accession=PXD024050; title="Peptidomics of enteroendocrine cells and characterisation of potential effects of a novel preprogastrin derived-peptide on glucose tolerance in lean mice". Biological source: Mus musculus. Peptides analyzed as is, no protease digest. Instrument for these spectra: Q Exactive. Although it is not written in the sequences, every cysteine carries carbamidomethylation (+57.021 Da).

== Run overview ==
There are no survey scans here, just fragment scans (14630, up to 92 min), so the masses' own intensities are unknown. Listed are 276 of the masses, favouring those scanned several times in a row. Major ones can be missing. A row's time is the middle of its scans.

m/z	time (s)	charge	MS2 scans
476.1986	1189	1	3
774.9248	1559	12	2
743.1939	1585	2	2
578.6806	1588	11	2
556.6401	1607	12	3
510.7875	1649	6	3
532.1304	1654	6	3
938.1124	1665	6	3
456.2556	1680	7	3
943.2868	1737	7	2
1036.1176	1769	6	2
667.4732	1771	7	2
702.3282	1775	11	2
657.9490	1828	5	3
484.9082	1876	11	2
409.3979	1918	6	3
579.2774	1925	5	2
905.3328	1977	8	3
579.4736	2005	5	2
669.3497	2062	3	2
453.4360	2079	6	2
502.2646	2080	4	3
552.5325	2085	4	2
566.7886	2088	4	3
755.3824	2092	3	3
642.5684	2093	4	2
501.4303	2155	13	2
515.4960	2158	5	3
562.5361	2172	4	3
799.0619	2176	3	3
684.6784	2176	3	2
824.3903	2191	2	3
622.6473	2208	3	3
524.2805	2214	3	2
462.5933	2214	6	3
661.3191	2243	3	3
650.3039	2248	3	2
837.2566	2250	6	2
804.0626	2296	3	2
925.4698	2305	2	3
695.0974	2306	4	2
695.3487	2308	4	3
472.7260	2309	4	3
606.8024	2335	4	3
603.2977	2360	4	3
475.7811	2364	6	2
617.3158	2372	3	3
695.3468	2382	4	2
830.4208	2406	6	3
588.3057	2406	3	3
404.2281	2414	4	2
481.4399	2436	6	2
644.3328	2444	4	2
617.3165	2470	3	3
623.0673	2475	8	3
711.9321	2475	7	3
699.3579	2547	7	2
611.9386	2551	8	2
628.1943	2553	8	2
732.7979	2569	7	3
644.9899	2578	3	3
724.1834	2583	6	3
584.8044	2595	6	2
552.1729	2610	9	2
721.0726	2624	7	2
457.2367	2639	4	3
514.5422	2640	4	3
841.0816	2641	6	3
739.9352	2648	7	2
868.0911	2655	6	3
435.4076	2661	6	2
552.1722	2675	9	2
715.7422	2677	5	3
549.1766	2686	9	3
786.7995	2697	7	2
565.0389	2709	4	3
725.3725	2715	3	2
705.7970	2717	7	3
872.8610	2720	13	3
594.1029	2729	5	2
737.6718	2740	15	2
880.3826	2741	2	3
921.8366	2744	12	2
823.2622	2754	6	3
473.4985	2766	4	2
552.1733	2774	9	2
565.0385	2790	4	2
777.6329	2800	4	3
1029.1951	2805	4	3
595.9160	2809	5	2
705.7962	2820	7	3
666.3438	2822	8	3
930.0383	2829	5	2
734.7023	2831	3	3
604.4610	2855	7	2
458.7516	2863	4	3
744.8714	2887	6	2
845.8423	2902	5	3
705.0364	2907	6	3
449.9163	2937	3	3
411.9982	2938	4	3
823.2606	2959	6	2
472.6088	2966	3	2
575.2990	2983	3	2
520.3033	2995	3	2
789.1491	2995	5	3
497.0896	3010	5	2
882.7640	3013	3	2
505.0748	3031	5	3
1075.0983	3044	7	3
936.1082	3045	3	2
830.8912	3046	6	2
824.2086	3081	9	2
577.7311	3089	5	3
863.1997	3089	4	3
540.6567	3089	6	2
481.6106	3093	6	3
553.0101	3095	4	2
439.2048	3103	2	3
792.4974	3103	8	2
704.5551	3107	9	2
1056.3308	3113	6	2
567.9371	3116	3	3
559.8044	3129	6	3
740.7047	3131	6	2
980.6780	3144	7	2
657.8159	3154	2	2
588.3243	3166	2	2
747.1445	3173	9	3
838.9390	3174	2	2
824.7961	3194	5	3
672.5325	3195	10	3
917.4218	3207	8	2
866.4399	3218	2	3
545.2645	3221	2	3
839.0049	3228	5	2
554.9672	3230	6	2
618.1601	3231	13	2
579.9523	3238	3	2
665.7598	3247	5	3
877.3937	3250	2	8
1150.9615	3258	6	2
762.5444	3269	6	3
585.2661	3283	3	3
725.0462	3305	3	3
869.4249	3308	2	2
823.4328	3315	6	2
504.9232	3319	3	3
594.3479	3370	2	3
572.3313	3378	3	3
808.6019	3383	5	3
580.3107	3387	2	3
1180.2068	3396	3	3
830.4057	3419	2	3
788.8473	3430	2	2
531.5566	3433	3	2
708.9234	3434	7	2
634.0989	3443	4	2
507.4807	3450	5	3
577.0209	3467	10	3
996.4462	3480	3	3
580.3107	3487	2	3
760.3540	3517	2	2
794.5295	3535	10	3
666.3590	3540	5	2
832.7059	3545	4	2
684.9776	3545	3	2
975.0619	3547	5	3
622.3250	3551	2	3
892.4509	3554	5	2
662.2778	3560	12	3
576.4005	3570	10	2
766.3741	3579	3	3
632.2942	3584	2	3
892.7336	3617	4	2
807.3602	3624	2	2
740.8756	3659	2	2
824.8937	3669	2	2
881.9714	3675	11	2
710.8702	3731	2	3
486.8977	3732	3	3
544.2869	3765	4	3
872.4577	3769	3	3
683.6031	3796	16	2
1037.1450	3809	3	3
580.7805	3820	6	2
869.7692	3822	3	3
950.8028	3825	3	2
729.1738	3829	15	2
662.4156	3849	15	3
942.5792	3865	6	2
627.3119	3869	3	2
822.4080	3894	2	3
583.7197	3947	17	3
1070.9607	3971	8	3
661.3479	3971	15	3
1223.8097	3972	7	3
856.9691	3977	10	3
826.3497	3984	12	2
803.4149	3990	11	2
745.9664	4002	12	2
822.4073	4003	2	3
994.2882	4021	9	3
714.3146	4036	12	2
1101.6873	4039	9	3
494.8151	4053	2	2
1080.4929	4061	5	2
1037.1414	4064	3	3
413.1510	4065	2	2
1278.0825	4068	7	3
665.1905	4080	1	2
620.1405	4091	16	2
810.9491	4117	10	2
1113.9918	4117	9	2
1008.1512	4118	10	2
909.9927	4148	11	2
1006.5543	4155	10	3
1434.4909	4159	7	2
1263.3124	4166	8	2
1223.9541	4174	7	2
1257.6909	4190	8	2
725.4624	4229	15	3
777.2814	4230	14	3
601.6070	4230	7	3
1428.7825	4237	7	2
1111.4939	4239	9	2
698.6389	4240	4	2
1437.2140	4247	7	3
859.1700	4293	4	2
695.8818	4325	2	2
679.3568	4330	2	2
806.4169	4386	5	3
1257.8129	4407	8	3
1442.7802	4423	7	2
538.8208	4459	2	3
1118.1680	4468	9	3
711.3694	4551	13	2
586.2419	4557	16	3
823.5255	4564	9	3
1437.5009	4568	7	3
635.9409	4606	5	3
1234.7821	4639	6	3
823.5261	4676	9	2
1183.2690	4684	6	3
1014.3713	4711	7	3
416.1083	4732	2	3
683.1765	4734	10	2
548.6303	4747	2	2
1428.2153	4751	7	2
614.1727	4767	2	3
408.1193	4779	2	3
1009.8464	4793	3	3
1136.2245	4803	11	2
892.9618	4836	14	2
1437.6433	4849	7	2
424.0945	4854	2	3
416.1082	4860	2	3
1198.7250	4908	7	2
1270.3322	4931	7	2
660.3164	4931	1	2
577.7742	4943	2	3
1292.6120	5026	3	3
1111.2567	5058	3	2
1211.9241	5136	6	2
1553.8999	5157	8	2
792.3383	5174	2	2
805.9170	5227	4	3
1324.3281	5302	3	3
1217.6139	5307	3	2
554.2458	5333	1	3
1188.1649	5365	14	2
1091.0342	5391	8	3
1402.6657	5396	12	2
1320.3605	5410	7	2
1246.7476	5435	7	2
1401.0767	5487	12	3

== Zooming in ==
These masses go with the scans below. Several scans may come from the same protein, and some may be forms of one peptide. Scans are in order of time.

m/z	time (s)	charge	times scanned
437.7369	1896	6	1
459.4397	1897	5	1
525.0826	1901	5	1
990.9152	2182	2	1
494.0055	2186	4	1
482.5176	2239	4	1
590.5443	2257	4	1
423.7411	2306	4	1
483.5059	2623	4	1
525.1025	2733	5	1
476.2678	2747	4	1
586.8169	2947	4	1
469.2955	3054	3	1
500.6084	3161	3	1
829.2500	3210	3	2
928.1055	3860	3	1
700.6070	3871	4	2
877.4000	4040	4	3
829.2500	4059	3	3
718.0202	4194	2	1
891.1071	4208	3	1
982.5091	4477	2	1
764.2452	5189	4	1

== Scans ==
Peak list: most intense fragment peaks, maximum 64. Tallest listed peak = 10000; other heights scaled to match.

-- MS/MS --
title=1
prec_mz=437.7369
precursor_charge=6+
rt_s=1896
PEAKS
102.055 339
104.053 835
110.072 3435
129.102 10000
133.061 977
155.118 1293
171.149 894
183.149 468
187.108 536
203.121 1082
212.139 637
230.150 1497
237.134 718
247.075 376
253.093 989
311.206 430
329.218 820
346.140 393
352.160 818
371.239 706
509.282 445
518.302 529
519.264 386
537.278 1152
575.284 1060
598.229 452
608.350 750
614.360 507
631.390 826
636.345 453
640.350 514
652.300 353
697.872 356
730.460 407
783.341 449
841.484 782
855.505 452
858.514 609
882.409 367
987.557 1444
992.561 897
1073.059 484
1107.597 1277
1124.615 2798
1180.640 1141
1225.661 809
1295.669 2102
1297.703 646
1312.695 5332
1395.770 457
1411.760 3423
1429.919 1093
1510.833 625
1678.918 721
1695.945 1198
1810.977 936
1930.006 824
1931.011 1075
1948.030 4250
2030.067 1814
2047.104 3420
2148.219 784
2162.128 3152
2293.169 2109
Interpreted peaks:
102.06 → imm. E
104.05 → imm. M
110.07 → imm. H
133.06 → y1
187.11 → internal VS
212.14 → b2-H2O
230.15 → b2
237.13 → internal VH
247.08 → internal MD
253.09 → internal HD
311.21 → b3-H2O
329.22 → b3
346.14 → internal VMD
352.16 → internal DVH
371.24 → internal LRT
518.30 → y4
575.28 → b5
614.36 → y5-NH3
631.39 → y5
697.87 → y12-NH3++
730.46 → y6
841.48 → y7-NH3
858.51 → y7
987.56 → y8
1073.06 → y19-NH3++
1107.60 → y9-NH3
1124.62 → y9
1225.66 → y10
1295.67 → y11-NH3
1312.70 → y11
1411.76 → y12
1510.83 → y13
1678.92 → y15-NH3
1695.95 → y15
1810.98 → y16
1930.01 → y17-H2O
1931.01 → y17-NH3
1948.03 → y17
2030.07 → y18-NH3
2047.10 → y18
2162.13 → y19
2293.17 → y20
Match: TKVMDVHDGKVVSTHEQVLRTKN
Match probability: 99%
Source protein: Keratin, type I cytoskeletal 14 (Krt14, Q61781) (or a close relative)

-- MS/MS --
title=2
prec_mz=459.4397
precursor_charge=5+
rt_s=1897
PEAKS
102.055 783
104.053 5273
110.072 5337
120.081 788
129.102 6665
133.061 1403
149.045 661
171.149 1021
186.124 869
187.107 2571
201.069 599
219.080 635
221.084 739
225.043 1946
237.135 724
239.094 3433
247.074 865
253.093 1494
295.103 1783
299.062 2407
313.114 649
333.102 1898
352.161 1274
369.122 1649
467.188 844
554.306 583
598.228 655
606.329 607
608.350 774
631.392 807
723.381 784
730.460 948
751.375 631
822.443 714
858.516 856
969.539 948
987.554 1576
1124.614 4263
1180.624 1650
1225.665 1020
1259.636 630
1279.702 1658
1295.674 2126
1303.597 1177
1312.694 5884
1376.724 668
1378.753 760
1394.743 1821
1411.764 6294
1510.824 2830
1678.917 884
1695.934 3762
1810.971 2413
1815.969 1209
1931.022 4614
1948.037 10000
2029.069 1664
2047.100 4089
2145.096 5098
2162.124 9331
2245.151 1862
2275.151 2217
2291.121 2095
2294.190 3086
Against scan 1, this peptide measures about 328.22 Da lighter. Shared peaks include that scan's y11, y12, y13, y15, y16, y17, y18 and y19. Shifted by that mass: scan 1's b5 to 247.07 (b2 here).
Interpreted peaks:
102.06 → imm. E
104.05 → imm. M
110.07 → imm. H
133.06 → y1
186.12 → internal GK
187.11 → internal VS
219.08 → a2
237.14 → internal VH
247.07 → b2
253.09 → internal HD
352.16 → internal DVH
467.19 → internal DVHD
598.23 → b5
631.39 → y5
730.46 → y6
858.52 → y7
969.54 → y8-H2O
987.55 → y8
1124.61 → y9
1225.67 → y10
1295.67 → y11-NH3
1312.69 → y11
1394.74 → y12-NH3
1411.76 → y12
1510.82 → y13
1678.92 → y15-NH3
1695.93 → y15
1810.97 → y16
1931.02 → y17-NH3
1948.04 → y17
2029.07 → y18-H2O
2047.10 → y18
2145.10 → y19-NH3
2162.12 → y19
Match: MDVHDGKVVSTHEQVLRTKN
Match probability: 99%
Source protein: Keratin, type I cytoskeletal 14 (Krt14, Q61781) (or a close relative)

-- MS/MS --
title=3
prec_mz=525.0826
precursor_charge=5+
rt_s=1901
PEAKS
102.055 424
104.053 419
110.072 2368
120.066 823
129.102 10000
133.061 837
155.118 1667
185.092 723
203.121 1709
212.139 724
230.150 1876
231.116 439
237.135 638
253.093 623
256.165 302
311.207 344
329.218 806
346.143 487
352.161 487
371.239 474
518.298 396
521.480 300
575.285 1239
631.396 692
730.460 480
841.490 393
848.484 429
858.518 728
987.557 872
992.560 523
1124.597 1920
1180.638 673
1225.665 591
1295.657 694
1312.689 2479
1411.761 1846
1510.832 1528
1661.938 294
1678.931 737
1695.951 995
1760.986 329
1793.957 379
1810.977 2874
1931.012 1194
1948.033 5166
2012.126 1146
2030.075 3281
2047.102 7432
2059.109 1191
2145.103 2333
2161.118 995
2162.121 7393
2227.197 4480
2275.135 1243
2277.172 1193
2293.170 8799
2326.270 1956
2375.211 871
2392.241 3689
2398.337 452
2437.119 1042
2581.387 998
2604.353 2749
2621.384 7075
Same neutral mass as scan 1, in a different charge state and at about the same time. Recurring here: that scan's y12, y13, y15, y16, y17, y18, y19 and y20.
Interpreted peaks:
102.06 → imm. E
104.05 → imm. M
110.07 → imm. H
133.06 → y1
203.12 → internal VM-CO
212.14 → b2-H2O
230.15 → b2
231.12 → internal VM
237.14 → internal VH
253.09 → internal HD
311.21 → b3-H2O
329.22 → b3
346.14 → internal VMD
352.16 → internal DVH
371.24 → internal LRT
521.48 → parent-H2O^5
575.29 → b5
730.46 → y6
841.49 → y7-NH3
848.48 → y15++
858.52 → y7
987.56 → y8
1225.67 → y10
1295.66 → y11-NH3
1312.69 → y11
1411.76 → y12
1510.83 → y13
1678.93 → y15-NH3
1695.95 → y15
1793.96 → y16-NH3
1810.98 → y16
1931.01 → y17-NH3
1948.03 → y17
2030.08 → y18-NH3
2047.10 → y18
2145.10 → y19-NH3
2162.12 → y19
2293.17 → y20
2375.21 → y21-NH3
2392.24 → y21
2621.38 → parent
Match: TKVMDVHDGKVVSTHEQVLRTKN
Match probability: 99%
Source protein: Keratin, type I cytoskeletal 14 (Krt14, Q61781) (or a close relative)

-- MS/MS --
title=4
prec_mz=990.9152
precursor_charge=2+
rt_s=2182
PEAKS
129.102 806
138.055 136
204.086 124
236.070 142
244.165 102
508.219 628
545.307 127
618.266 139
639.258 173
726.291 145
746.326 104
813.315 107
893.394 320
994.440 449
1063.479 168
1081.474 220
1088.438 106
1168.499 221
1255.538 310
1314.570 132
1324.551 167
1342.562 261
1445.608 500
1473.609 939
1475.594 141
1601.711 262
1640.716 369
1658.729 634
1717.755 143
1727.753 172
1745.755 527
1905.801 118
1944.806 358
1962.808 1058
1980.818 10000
Interpreted peaks:
236.07 → y2
508.22 → y5
618.27 → b5
639.26 → y6
726.29 → y7
746.33 → b6
893.39 → b7
994.44 → b8
1081.47 → b9
1088.44 → y11
1168.50 → b10
1255.54 → b11
1314.57 → a12
1324.55 → b12-H2O
1342.56 → b12
1445.61 → a13
1473.61 → b13
1601.71 → b14
1640.72 → b15-H2O
1658.73 → b15
1717.76 → a16
1727.75 → b16-H2O
1745.76 → b16
1905.80 → b17
1980.82 → parent
Match: (ac)-ATCSRQFTSSSSMKGSCG
Match probability: 99%
Source protein: Keratin, type I cytoskeletal 14 (Krt14, Q61781) (or a close relative)

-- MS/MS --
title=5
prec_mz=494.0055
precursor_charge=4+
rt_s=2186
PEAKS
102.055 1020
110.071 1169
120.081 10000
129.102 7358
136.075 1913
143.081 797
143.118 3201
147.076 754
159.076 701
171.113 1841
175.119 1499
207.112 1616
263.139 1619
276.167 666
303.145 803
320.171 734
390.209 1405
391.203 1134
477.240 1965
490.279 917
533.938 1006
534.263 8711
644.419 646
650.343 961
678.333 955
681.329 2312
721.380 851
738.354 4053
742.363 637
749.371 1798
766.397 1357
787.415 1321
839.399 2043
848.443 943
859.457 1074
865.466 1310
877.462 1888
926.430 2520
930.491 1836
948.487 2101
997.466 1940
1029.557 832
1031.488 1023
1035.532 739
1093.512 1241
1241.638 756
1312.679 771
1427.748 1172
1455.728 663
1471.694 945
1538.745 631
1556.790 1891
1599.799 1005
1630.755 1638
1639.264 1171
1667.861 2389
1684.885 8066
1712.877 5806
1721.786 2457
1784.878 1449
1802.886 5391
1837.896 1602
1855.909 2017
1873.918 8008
Interpreted peaks:
120.08 → imm. F
136.08 → imm. Y
143.12 → a2
159.08 → internal AS
171.11 → b2
175.12 → y1
276.17 → y2
320.17 → internal YR
390.21 → y3
477.24 → y4
490.28 → b4
534.26 → y5
681.33 → y6
738.35 → y7
742.36 → y15++
839.40 → y8
848.44 → b8
926.43 → y9
997.47 → y10
1029.56 → b10-H2O
1784.88 → y17-H2O
1802.89 → y17
1855.91 → y18-H2O
1873.92 → y18
Match: VAYRPGGFKASTGFGSNTR
Match probability: 99%
Source protein: Claudin-18 (Cldn18, P56857)

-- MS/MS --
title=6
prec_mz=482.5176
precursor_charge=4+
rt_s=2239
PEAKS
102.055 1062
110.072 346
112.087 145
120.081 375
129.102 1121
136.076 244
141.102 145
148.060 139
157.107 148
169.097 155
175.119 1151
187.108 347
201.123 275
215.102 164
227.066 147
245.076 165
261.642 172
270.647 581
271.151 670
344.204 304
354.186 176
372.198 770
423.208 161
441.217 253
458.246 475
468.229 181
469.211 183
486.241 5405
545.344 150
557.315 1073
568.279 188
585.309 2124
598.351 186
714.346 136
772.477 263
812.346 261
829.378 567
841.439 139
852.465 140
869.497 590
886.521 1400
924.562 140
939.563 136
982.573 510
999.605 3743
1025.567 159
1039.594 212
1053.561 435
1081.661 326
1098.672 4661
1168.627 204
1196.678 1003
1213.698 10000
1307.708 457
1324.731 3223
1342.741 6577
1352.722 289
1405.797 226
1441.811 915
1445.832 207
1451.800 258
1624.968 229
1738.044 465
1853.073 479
Interpreted peaks:
102.06 → imm. E
112.09 → imm. R-NH3
157.11 → y1-H2O
175.12 → y1
187.11 → internal DV-CO
215.10 → internal DV
227.07 → internal ED-H2O
245.08 → internal ED
271.15 → b2
344.20 → a3
354.19 → b3-H2O
372.20 → b3
458.25 → a4
468.23 → b4-H2O
469.21 → b4-NH3
486.24 → b4
545.34 → y4
557.32 → a5
568.28 → b5-NH3
585.31 → b5
598.35 → y10-H2O++
714.35 → b6
772.48 → y6
812.35 → b7-NH3
829.38 → b7
869.50 → y7-NH3
886.52 → y7
982.57 → y8-NH3
999.61 → y8
1098.67 → y9
1196.68 → y10-NH3
1213.70 → y10
1324.73 → y11-H2O
1342.74 → y11
1441.81 → y12
Match: RNTNVEDVLNARKLER
Match probability: 99%
Source protein: Coiled-coil domain-containing protein 43 (Ccdc43, Q9CR29)

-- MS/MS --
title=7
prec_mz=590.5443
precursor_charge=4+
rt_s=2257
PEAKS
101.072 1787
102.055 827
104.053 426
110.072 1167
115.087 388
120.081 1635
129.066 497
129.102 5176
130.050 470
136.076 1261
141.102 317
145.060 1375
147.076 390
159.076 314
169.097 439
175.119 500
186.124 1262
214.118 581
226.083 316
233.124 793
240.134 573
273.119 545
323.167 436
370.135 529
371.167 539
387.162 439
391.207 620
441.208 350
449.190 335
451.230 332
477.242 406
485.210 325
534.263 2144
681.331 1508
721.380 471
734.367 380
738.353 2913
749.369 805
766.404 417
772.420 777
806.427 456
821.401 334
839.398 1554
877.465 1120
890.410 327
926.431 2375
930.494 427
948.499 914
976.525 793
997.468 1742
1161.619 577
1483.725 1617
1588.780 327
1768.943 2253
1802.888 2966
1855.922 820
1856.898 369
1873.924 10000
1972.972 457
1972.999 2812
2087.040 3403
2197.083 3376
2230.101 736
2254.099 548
Compared with scan 5, this peptide measures about 386.16 Da heavier. Shared peaks include scan 5's y5, y6, y7, y8, y9, y10, y17 and y18.
Interpreted peaks:
101.07 → imm. Q
120.08 → imm. F
136.08 → imm. Y
145.06 → b2
159.08 → internal AS
175.12 → y1
186.12 → internal NV-CO
214.12 → internal NV
273.12 → b3
370.14 → b4-NH3
387.16 → b4
391.21 → internal AYR
477.24 → y4
534.26 → y5
681.33 → y6
738.35 → y7
839.40 → y8
926.43 → y9
997.47 → y10
1483.73 → y15
1802.89 → y17
1855.92 → y18-H2O
1856.90 → y18-NH3
1873.92 → y18
1973.00 → y19
2087.04 → y20
2197.08 → y21-H2O
2254.10 → y22-H2O
Match: SGQNVAYRPGGFKASTGFGSNTR
Match probability: 99%
Source protein: Claudin-18 (Cldn18, P56857)

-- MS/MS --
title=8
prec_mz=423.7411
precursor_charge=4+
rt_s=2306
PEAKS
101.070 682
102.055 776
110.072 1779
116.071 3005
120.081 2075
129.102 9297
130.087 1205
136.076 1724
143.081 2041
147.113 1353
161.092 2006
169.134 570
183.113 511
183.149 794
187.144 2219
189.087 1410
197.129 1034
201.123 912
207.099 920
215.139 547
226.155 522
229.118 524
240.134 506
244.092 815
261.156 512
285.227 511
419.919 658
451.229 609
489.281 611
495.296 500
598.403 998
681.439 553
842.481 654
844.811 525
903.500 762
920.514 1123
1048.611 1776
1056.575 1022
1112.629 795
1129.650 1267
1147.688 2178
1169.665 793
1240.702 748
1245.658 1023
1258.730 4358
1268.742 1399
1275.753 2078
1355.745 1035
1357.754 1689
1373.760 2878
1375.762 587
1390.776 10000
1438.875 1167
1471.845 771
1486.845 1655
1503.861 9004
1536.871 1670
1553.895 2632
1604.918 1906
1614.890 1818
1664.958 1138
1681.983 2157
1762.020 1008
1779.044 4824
Interpreted peaks:
101.07 → imm. Q
102.06 → imm. E
120.08 → imm. F
129.10 → y1-H2O
130.09 → y1-NH3
147.11 → y1
161.09 → a2
187.14 → internal TL-CO
189.09 → b2
197.13 → internal TL-H2O
201.12 → internal LD-CO
215.14 → internal TL
229.12 → internal LD
244.09 → internal DQ
261.16 → y2
903.50 → y7-NH3
1147.69 → y9
1258.73 → y10-NH3
1275.75 → y10
1373.76 → y11-NH3
1390.78 → y11
1486.85 → y12-NH3
1503.86 → y12
1604.92 → y13
Match: STLDQVKKRFEVNK
Match probability: 99%
Source protein: Zinc finger matrin-type protein 2 (Zmat2, Q9CPW7)

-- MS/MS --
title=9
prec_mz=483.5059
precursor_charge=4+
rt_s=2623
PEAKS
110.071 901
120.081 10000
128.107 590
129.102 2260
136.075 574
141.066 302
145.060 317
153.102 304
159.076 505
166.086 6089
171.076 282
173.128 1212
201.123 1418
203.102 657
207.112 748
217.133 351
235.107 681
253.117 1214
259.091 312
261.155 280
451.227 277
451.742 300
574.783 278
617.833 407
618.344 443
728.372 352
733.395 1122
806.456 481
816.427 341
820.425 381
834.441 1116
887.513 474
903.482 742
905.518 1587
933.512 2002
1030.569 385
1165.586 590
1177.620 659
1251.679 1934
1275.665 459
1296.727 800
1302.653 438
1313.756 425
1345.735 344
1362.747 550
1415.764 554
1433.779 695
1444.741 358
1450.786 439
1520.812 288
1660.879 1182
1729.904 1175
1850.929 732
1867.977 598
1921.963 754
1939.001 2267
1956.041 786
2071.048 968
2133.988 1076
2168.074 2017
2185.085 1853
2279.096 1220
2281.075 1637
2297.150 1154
Interpreted peaks:
120.08 → imm. F
136.08 → imm. Y
141.07 → internal AS-H2O
145.06 → internal SG
159.08 → internal AS
166.09 → y1
173.13 → a2
201.12 → b2
235.11 → y2-H2O
253.12 → y2
451.23 → y9++
617.83 → b11++
820.43 → b7
905.52 → a8
933.51 → b8
1030.57 → b9
1177.62 → b10
1345.74 → b12-NH3
1362.75 → b12
1415.76 → b13-H2O
1433.78 → b13
1520.81 → b14
1660.88 → b16-H2O
Match: VTDKGRYLPFGKASGTSF
Match probability: 99%
Source protein: Zymogen granule membrane protein 16 (Zg16, Q8K0C5)

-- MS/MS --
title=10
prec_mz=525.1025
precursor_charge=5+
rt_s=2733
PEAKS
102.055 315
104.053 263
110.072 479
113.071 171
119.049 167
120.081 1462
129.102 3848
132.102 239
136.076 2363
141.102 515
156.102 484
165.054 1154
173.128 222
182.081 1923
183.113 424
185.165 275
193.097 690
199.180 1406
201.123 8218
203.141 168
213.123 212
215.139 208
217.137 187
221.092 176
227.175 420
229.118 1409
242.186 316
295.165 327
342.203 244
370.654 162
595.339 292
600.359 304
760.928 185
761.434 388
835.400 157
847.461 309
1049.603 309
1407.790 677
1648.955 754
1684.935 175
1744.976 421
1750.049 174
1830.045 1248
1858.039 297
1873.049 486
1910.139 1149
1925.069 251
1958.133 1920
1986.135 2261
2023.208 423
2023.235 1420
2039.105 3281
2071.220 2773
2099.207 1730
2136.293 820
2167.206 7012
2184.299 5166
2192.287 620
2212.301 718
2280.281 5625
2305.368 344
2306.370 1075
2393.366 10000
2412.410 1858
Interpreted peaks:
102.06 → imm. E
104.05 → imm. M
120.08 → imm. F
136.08 → imm. Y
182.08 → y1
199.18 → internal II-CO
201.12 → a2
227.18 → internal II
229.12 → b2
242.19 → internal LK
295.17 → y2
342.20 → b3
760.93 → y13++
1407.79 → y12
1648.96 → y14
1910.14 → b16
1925.07 → y16
2039.11 → y17
2167.21 → y18
2280.28 → y19
2393.37 → y20
Match: DIILKNFEKLKKPRGETKGMIY
Match probability: 99%
Source protein: Proteasome activator complex subunit 1 (Psme1, P97371)

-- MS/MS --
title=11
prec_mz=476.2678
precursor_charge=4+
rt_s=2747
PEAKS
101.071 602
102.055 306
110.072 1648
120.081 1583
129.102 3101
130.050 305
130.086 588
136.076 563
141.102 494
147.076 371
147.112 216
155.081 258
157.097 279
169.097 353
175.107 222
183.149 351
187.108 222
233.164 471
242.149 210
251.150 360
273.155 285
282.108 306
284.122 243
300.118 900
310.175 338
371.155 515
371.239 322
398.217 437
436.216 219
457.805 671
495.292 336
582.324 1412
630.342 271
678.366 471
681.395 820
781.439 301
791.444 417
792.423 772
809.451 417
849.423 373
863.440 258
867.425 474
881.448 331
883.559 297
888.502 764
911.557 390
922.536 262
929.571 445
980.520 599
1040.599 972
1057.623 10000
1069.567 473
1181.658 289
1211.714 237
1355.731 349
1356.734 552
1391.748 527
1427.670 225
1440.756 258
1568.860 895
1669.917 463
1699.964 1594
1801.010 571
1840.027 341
Interpreted peaks:
101.07 → imm. Q
102.06 → imm. E
110.07 → imm. H
120.08 → imm. F
129.10 → y1-H2O
130.09 → y1-NH3
136.08 → imm. Y
147.08 → y2-NH3++
147.11 → y1
233.16 → a2
273.16 → internal SGK
284.12 → internal PGE
310.18 → y2
371.16 → internal PGES
398.22 → internal FLH
436.22 → internal SGKY
495.29 → y4
582.32 → y5
681.40 → y6
791.44 → y7-H2O
792.42 → y7-NH3
809.45 → y7
863.44 → b8-H2O
881.45 → b8
922.54 → y8
980.52 → b9
1391.75 → y13
Match: IFLHPGESVIQVSGKYK
Match probability: 99%
Source protein: Zymogen granule membrane protein 16 (Zg16, Q8K0C5)

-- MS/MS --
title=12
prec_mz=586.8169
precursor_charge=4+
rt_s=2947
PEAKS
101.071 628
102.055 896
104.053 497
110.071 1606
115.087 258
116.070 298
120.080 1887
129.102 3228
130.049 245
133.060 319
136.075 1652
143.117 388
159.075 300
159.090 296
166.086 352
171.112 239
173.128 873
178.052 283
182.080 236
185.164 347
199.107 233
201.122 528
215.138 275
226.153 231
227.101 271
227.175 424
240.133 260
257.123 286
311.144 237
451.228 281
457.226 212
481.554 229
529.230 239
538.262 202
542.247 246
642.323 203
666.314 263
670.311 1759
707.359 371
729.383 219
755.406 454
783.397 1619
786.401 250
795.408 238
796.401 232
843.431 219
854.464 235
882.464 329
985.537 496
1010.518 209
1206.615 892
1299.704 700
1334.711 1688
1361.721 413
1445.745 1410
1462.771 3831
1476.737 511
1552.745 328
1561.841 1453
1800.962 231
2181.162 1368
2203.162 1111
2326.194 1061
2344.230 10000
Interpreted peaks:
101.07 → imm. Q
102.06 → imm. E
136.08 → imm. Y
182.08 → y1
529.23 → internal DREQ
538.26 → y4
542.25 → b4
666.31 → y5
670.31 → b5
755.41 → a6
783.40 → b6
854.46 → a7
882.46 → b7
1010.52 → b8
1206.62 → y10
1334.71 → y11
1445.75 → y12-NH3
1462.77 → y12
1561.84 → y13
2203.16 → y18
2344.23 → parent
Match: (ac)-VDREQLVQKARLAEQAERY
Match probability: 99%
Source protein: 14-3-3 protein gamma (Ywhag, P61982)

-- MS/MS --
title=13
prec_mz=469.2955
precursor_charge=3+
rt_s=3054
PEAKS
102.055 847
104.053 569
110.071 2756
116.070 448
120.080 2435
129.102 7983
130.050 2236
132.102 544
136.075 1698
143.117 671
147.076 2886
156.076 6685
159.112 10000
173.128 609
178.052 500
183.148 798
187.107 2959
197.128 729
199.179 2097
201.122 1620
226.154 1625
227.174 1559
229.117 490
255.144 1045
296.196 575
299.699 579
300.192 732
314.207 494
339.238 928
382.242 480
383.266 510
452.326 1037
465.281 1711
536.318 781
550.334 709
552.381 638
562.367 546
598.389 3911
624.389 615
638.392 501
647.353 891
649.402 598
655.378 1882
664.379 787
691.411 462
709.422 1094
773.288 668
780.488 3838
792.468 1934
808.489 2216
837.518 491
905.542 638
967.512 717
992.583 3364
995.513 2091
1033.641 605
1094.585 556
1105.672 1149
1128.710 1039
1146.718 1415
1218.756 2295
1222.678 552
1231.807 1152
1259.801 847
Interpreted peaks:
102.06 → imm. E
130.05 → y1-NH3
147.08 → y1
197.13 → a2
299.70 → y5++
562.37 → b5-H2O
598.39 → y5
691.41 → b6-H2O
709.42 → b6
808.49 → b7
905.54 → b8
1033.64 → b9
1128.71 → b10-H2O
1146.72 → b10
1231.81 → a11
1259.80 → b11
Match: (pyro)-QLKKVEVPKLLQ
Match probability: 99%
Source protein: Leiomodin-1 (Lmod1, Q8BVA4)

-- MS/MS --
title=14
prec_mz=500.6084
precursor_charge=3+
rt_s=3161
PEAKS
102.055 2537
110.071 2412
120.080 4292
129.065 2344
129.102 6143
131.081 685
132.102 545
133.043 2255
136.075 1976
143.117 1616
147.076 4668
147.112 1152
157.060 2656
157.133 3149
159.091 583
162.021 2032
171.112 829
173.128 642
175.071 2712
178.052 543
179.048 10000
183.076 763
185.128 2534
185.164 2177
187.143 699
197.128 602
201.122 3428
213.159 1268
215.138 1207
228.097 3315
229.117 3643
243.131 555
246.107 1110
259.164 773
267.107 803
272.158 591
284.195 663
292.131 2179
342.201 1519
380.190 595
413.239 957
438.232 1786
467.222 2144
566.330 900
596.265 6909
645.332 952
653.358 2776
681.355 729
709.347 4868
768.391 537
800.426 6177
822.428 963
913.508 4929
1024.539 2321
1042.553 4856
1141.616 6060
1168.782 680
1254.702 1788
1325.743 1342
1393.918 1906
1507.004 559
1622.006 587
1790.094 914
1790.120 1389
Interpreted peaks:
102.06 → imm. E
120.08 → imm. F
129.10 → y1-H2O
136.08 → imm. Y
147.08 → a2
147.11 → y1
157.06 → b2-H2O
175.07 → b2
228.10 → b3-H2O
246.11 → b3
272.16 → internal SAI
284.20 → internal AIV
342.20 → internal IVE
413.24 → internal AIVE
438.23 → y3
566.33 → y4
653.36 → y5
800.43 → y6
913.51 → y7
1024.54 → y8-H2O
1042.55 → y8
1141.62 → y9
1254.70 → y10
1325.74 → y11
Match: SSAIVEIFSKYQK
Match probability: 99%
Source protein: LIM domain and actin-binding protein 1 (Lima1, Q9ERG0)

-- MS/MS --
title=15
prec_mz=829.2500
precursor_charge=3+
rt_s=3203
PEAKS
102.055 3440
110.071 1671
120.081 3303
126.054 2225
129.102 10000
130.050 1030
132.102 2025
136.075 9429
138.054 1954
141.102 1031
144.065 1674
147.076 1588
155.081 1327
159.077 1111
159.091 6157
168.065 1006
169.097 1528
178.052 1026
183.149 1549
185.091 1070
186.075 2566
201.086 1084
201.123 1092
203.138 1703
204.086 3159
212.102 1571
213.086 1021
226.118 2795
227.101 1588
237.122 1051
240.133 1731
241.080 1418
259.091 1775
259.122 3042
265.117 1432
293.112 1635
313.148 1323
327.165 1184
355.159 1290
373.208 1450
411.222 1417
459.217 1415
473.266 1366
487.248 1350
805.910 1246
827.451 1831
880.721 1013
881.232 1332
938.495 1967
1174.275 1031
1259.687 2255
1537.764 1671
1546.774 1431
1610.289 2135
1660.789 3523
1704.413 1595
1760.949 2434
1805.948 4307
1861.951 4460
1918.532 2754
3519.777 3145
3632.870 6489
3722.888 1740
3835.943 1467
Interpreted peaks:
102.06 → imm. E
129.10 → b2++
132.10 → y1
Match: KKKKPLKLGPIKKKELKRLVL
Match probability: 60%
Source protein: Secreted frizzled-related protein 1 (Sfrp1, Q8C4U3), if the peptide is right

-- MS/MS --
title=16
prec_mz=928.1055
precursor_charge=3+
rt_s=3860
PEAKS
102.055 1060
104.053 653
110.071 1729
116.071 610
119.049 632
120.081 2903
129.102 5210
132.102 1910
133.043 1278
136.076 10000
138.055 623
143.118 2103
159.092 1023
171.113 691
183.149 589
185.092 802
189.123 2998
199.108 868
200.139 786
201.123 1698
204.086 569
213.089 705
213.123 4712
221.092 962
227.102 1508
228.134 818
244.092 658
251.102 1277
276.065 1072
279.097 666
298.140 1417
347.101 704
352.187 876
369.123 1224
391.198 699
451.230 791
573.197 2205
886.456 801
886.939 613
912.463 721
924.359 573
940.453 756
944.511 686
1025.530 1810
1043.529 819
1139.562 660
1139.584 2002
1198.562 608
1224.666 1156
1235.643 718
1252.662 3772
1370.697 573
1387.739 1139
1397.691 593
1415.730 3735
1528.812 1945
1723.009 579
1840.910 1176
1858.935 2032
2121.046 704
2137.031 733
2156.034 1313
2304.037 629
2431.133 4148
Interpreted peaks:
102.06 → imm. E
132.10 → y1
133.04 → imm. C(cam)
136.08 → imm. Y
171.11 → y2-H2O
185.09 → internal SP
189.12 → y2
199.11 → internal PE-CO
200.14 → b2
221.09 → internal YG
227.10 → internal PE
228.13 → internal LN
244.09 → internal QD
251.10 → internal DY-CO
276.07 → internal CD
279.10 → internal DY
298.14 → internal PEA
347.10 → internal ACD
352.19 → y3
391.20 → internal YLN
573.20 → internal PEACD
886.46 → b14++
912.46 → b7
1025.53 → b8
1139.58 → b9
1224.67 → a10
1235.64 → b10-NH3
1252.66 → b10
1387.74 → a11
1415.73 → b11
1528.81 → b12
1840.91 → b15-H2O
1858.94 → b15
2431.13 → b20
Match: AKTYREYLNLYLQDSPEACDYGL
Match probability: 99%
Source protein: Glutathione S-transferase omega-1 (Gsto1, O09131)

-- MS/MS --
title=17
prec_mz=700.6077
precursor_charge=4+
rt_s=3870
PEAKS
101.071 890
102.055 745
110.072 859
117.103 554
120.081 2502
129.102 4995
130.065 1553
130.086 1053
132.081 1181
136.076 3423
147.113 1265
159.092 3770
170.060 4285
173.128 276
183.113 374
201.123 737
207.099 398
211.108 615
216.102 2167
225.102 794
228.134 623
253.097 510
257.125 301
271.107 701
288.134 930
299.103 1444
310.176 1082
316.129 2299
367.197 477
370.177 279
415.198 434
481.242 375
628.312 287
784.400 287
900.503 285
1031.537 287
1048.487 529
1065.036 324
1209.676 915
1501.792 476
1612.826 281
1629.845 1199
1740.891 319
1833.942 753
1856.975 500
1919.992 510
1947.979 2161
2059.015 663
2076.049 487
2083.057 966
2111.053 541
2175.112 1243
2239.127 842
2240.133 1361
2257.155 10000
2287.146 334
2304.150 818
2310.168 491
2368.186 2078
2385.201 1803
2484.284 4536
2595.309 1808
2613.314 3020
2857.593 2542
Interpreted peaks:
101.07 → imm. Q
102.06 → imm. E
120.08 → imm. F
129.10 → y1-H2O
130.09 → y1-NH3
136.08 → imm. Y
147.11 → y1
159.09 → imm. W
173.13 → internal VT-CO
183.11 → internal VT-H2O
201.12 → internal VT
228.13 → internal VQ
288.13 → a2
310.18 → y2
316.13 → b2
370.18 → y6-NH3++
415.20 → b3
481.24 → y4
628.31 → y5
1209.68 → y10
2239.13 → y19-H2O
2240.13 → y19-NH3
2257.16 → y19
2368.19 → y20-NH3
2385.20 → y20
2484.28 → y21
2595.31 → y22-H2O
2613.31 → y22
Match: WEVQPATFRCVTDRLAIQFGNYK
Match probability: 90%
Source protein: Biglycan (Bgn, P28653)

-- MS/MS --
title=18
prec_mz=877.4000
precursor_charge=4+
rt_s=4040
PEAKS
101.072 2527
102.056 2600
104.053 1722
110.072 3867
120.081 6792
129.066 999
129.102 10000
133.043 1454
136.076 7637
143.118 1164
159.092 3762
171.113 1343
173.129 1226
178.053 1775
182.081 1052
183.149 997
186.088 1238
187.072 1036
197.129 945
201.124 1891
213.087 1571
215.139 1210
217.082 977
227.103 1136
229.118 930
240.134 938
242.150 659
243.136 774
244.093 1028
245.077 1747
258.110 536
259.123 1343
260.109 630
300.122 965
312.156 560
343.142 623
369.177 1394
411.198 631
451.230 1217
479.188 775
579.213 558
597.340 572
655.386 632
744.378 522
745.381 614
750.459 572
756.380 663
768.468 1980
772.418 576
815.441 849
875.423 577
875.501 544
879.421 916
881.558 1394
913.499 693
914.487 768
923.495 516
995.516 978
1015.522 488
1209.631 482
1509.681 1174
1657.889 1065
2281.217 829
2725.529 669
Interpreted peaks: no ion series assigned
Match: unassigned

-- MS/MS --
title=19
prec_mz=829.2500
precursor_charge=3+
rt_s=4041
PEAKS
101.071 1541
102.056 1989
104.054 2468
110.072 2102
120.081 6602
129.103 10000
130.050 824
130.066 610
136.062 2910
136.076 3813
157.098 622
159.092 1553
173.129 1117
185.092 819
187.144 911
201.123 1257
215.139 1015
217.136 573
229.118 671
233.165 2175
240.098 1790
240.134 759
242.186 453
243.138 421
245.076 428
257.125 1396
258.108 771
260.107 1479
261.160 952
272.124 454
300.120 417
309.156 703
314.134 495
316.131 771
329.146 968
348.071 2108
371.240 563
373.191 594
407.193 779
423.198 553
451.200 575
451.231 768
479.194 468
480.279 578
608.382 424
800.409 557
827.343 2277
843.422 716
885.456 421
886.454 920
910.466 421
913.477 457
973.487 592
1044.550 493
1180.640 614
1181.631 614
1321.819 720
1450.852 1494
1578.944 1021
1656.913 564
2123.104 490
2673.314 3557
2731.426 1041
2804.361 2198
Interpreted peaks:
102.06 → imm. E
129.10 → b2++
Match: KKKKPLKLGPIKKKELKRLVL
Match probability: 60%
Source protein: Secreted frizzled-related protein 1 (Sfrp1, Q8C4U3), if the peptide is right

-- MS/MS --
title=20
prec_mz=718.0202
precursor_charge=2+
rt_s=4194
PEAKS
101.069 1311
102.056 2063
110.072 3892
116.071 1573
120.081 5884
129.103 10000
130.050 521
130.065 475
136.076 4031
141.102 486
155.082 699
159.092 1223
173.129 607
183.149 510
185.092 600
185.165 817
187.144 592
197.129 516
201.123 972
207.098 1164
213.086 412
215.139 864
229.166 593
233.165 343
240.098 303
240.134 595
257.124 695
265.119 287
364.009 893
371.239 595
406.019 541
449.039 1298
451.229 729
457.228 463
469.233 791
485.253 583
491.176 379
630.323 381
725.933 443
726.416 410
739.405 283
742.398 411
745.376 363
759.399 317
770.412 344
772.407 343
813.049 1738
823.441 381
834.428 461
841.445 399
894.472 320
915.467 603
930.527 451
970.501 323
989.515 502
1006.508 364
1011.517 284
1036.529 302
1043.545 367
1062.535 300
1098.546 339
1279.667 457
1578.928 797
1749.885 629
Interpreted peaks:
129.10 → y1-H2O
Match: KKIVPKKKKPLK
Match probability: 50%
Source protein: Secreted frizzled-related protein 1 (Sfrp1, Q8C4U3), if the peptide is right

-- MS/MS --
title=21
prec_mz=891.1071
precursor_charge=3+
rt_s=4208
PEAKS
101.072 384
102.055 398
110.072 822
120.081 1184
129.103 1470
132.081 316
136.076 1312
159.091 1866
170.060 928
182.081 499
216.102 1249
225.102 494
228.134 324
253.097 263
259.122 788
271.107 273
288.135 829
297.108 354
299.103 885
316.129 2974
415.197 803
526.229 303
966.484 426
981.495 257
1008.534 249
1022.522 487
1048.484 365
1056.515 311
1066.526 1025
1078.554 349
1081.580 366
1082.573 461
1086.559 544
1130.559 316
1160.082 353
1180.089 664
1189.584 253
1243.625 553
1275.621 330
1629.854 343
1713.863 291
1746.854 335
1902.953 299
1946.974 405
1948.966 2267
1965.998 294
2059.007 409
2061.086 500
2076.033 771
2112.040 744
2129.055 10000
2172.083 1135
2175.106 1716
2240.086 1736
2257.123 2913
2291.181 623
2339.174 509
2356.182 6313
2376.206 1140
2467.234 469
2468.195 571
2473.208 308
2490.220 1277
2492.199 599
Compared with scan 17, the neutral mass is about 128.10 Da lighter. The peaks in common include scan 17's b2 and b3. Shifted by that mass: scan 17's y10 to 1081.58 (y9 here), y19 to 2129.06 (y18 here), y20 to 2257.12 (y19 here), y21 to 2356.18 (y20 here).
Interpreted peaks:
101.07 → imm. Q
102.06 → imm. E
120.08 → imm. F
136.08 → imm. Y
159.09 → imm. W
182.08 → y1
228.13 → internal VQ
288.14 → a2
316.13 → b2
415.20 → b3
526.23 → b4-NH3
1022.52 → b17++
1056.52 → y18-NH3++
1081.58 → y9
1086.56 → b18++
1160.08 → b19++
1180.09 → b20-NH3++
1746.85 → b14
2112.04 → y18-NH3
2129.06 → y18
2172.08 → b18
2240.09 → y19-NH3
2257.12 → y19
2339.17 → y20-NH3
2356.18 → y20
2376.21 → b20
2467.23 → y21-H2O
2468.20 → y21-NH3
2473.21 → b21-NH3
2490.22 → b21
Match: WEVQPATFRCVTDRLAIQFGNY
Match probability: 90%
Source protein: Biglycan (Bgn, P28653)

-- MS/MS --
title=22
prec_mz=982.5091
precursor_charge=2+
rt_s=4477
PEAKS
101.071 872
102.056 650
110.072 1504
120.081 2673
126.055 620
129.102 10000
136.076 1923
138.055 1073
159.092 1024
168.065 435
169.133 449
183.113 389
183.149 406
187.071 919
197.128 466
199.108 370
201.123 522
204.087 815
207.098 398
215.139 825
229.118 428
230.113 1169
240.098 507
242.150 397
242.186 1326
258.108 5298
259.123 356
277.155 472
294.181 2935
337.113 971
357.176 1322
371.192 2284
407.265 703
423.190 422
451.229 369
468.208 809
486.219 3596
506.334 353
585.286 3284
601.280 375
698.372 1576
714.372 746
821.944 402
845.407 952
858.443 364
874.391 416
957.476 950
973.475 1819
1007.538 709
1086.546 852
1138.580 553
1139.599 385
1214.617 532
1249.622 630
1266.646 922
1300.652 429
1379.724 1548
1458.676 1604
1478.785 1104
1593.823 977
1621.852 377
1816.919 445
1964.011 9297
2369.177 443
Interpreted peaks:
101.07 → imm. Q
102.06 → a1
120.08 → imm. F
187.07 → b2
201.12 → internal LD-CO
229.12 → internal LD
230.11 → a3
240.10 → b3-H2O
242.15 → internal LQ
242.19 → internal LK
258.11 → b3
277.16 → y2-NH3
294.18 → y2
357.18 → internal GALD
371.19 → b4
407.27 → y3
468.21 → b5-H2O
486.22 → b5
506.33 → y4
585.29 → b6
698.37 → b7
957.48 → b9
1007.54 → y8
1138.58 → y9
1214.62 → b11
1249.62 → y10-NH3
1266.65 → y10
1379.72 → y11
1458.68 → b13
1478.79 → y12
1593.82 → y13
1964.01 → parent
Match: (ac)-SGALDVLQMKEEDVLKF
Match probability: 99%
Source protein: Small ribosomal subunit protein uS2 (Rpsa, P14206)

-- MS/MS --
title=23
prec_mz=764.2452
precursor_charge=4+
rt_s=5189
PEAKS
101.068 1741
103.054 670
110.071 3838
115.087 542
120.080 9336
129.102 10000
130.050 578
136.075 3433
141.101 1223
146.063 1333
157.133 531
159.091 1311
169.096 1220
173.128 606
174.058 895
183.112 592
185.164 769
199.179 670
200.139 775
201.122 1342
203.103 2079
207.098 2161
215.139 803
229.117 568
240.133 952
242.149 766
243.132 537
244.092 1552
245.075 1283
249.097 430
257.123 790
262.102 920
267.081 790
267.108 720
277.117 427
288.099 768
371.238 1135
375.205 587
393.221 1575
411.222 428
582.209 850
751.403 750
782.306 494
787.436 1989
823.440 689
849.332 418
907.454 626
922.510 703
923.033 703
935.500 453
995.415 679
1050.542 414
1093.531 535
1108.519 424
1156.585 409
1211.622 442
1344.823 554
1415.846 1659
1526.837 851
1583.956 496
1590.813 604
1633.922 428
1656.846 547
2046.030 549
Interpreted peaks: no ion series assigned
Match: no reliable match

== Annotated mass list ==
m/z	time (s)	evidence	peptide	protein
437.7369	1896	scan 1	TKVMDVHDGKVVSTHEQVLRTKN	Krt14 (or a close relative)
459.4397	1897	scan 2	MDVHDGKVVSTHEQVLRTKN	Krt14 (or a close relative)
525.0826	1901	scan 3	TKVMDVHDGKVVSTHEQVLRTKN	Krt14 (or a close relative)
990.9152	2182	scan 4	(ac)-ATCSRQFTSSSSMKGSCG	Krt14 (or a close relative)
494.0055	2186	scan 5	VAYRPGGFKASTGFGSNTR	Cldn18
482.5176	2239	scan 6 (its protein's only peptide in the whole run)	RNTNVEDVLNARKLER	Ccdc43 (rests on one peptide)
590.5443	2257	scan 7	SGQNVAYRPGGFKASTGFGSNTR	Cldn18
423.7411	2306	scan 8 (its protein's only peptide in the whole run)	STLDQVKKRFEVNK	Zmat2 (rests on one peptide)
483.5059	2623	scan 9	VTDKGRYLPFGKASGTSF	Zg16
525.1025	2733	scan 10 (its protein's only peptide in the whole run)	DIILKNFEKLKKPRGETKGMIY	Psme1 (rests on one peptide)
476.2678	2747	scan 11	IFLHPGESVIQVSGKYK	Zg16
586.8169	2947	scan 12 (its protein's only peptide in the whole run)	(ac)-VDREQLVQKARLAEQAERY	Ywhag (rests on one peptide)
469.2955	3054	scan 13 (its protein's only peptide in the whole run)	(pyro)-QLKKVEVPKLLQ	Lmod1 (rests on one peptide)
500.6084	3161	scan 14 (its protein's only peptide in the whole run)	SSAIVEIFSKYQK	Lima1 (rests on one peptide)
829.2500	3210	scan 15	KKKKPLKLGPIKKKELKRLVL (uncertain)	Sfrp1, if the peptide is right
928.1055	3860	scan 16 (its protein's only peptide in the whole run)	AKTYREYLNLYLQDSPEACDYGL	Gsto1 (rests on one peptide)
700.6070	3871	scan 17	WEVQPATFRCVTDRLAIQFGNYK	Bgn
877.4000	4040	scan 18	unknown	-
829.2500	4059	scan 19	KKKKPLKLGPIKKKELKRLVL (uncertain)	Sfrp1, if the peptide is right
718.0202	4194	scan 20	KKIVPKKKKPLK (uncertain)	Sfrp1, if the peptide is right
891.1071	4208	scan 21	WEVQPATFRCVTDRLAIQFGNY	Bgn
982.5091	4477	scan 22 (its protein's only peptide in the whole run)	(ac)-SGALDVLQMKEEDVLKF	Rpsa (rests on one peptide)
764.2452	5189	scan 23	unknown	-

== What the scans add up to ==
- Scans 1, 2, 3 and 4: 3 peptides of Keratin, type I cytoskeletal 14 (Krt14, Q61781). These scans cover residues 2-19 and 462-484 of its 484 residues. 1 of the peptides could also come from a close relative.
- Scans 5 and 7: 2 peptides of Claudin-18 (Cldn18, P56857). These scans cover residues 217-239 of its 264 residues.
- Scans 9 and 11: 2 peptides of Zymogen granule membrane protein 16 (Zg16, Q8K0C5). These scans cover residues 86-102 and 111-128 of its 167 residues.
- Scans 17 and 21: 2 peptides of Biglycan (Bgn, P28653). These scans cover residues 346-368 of its 369 residues.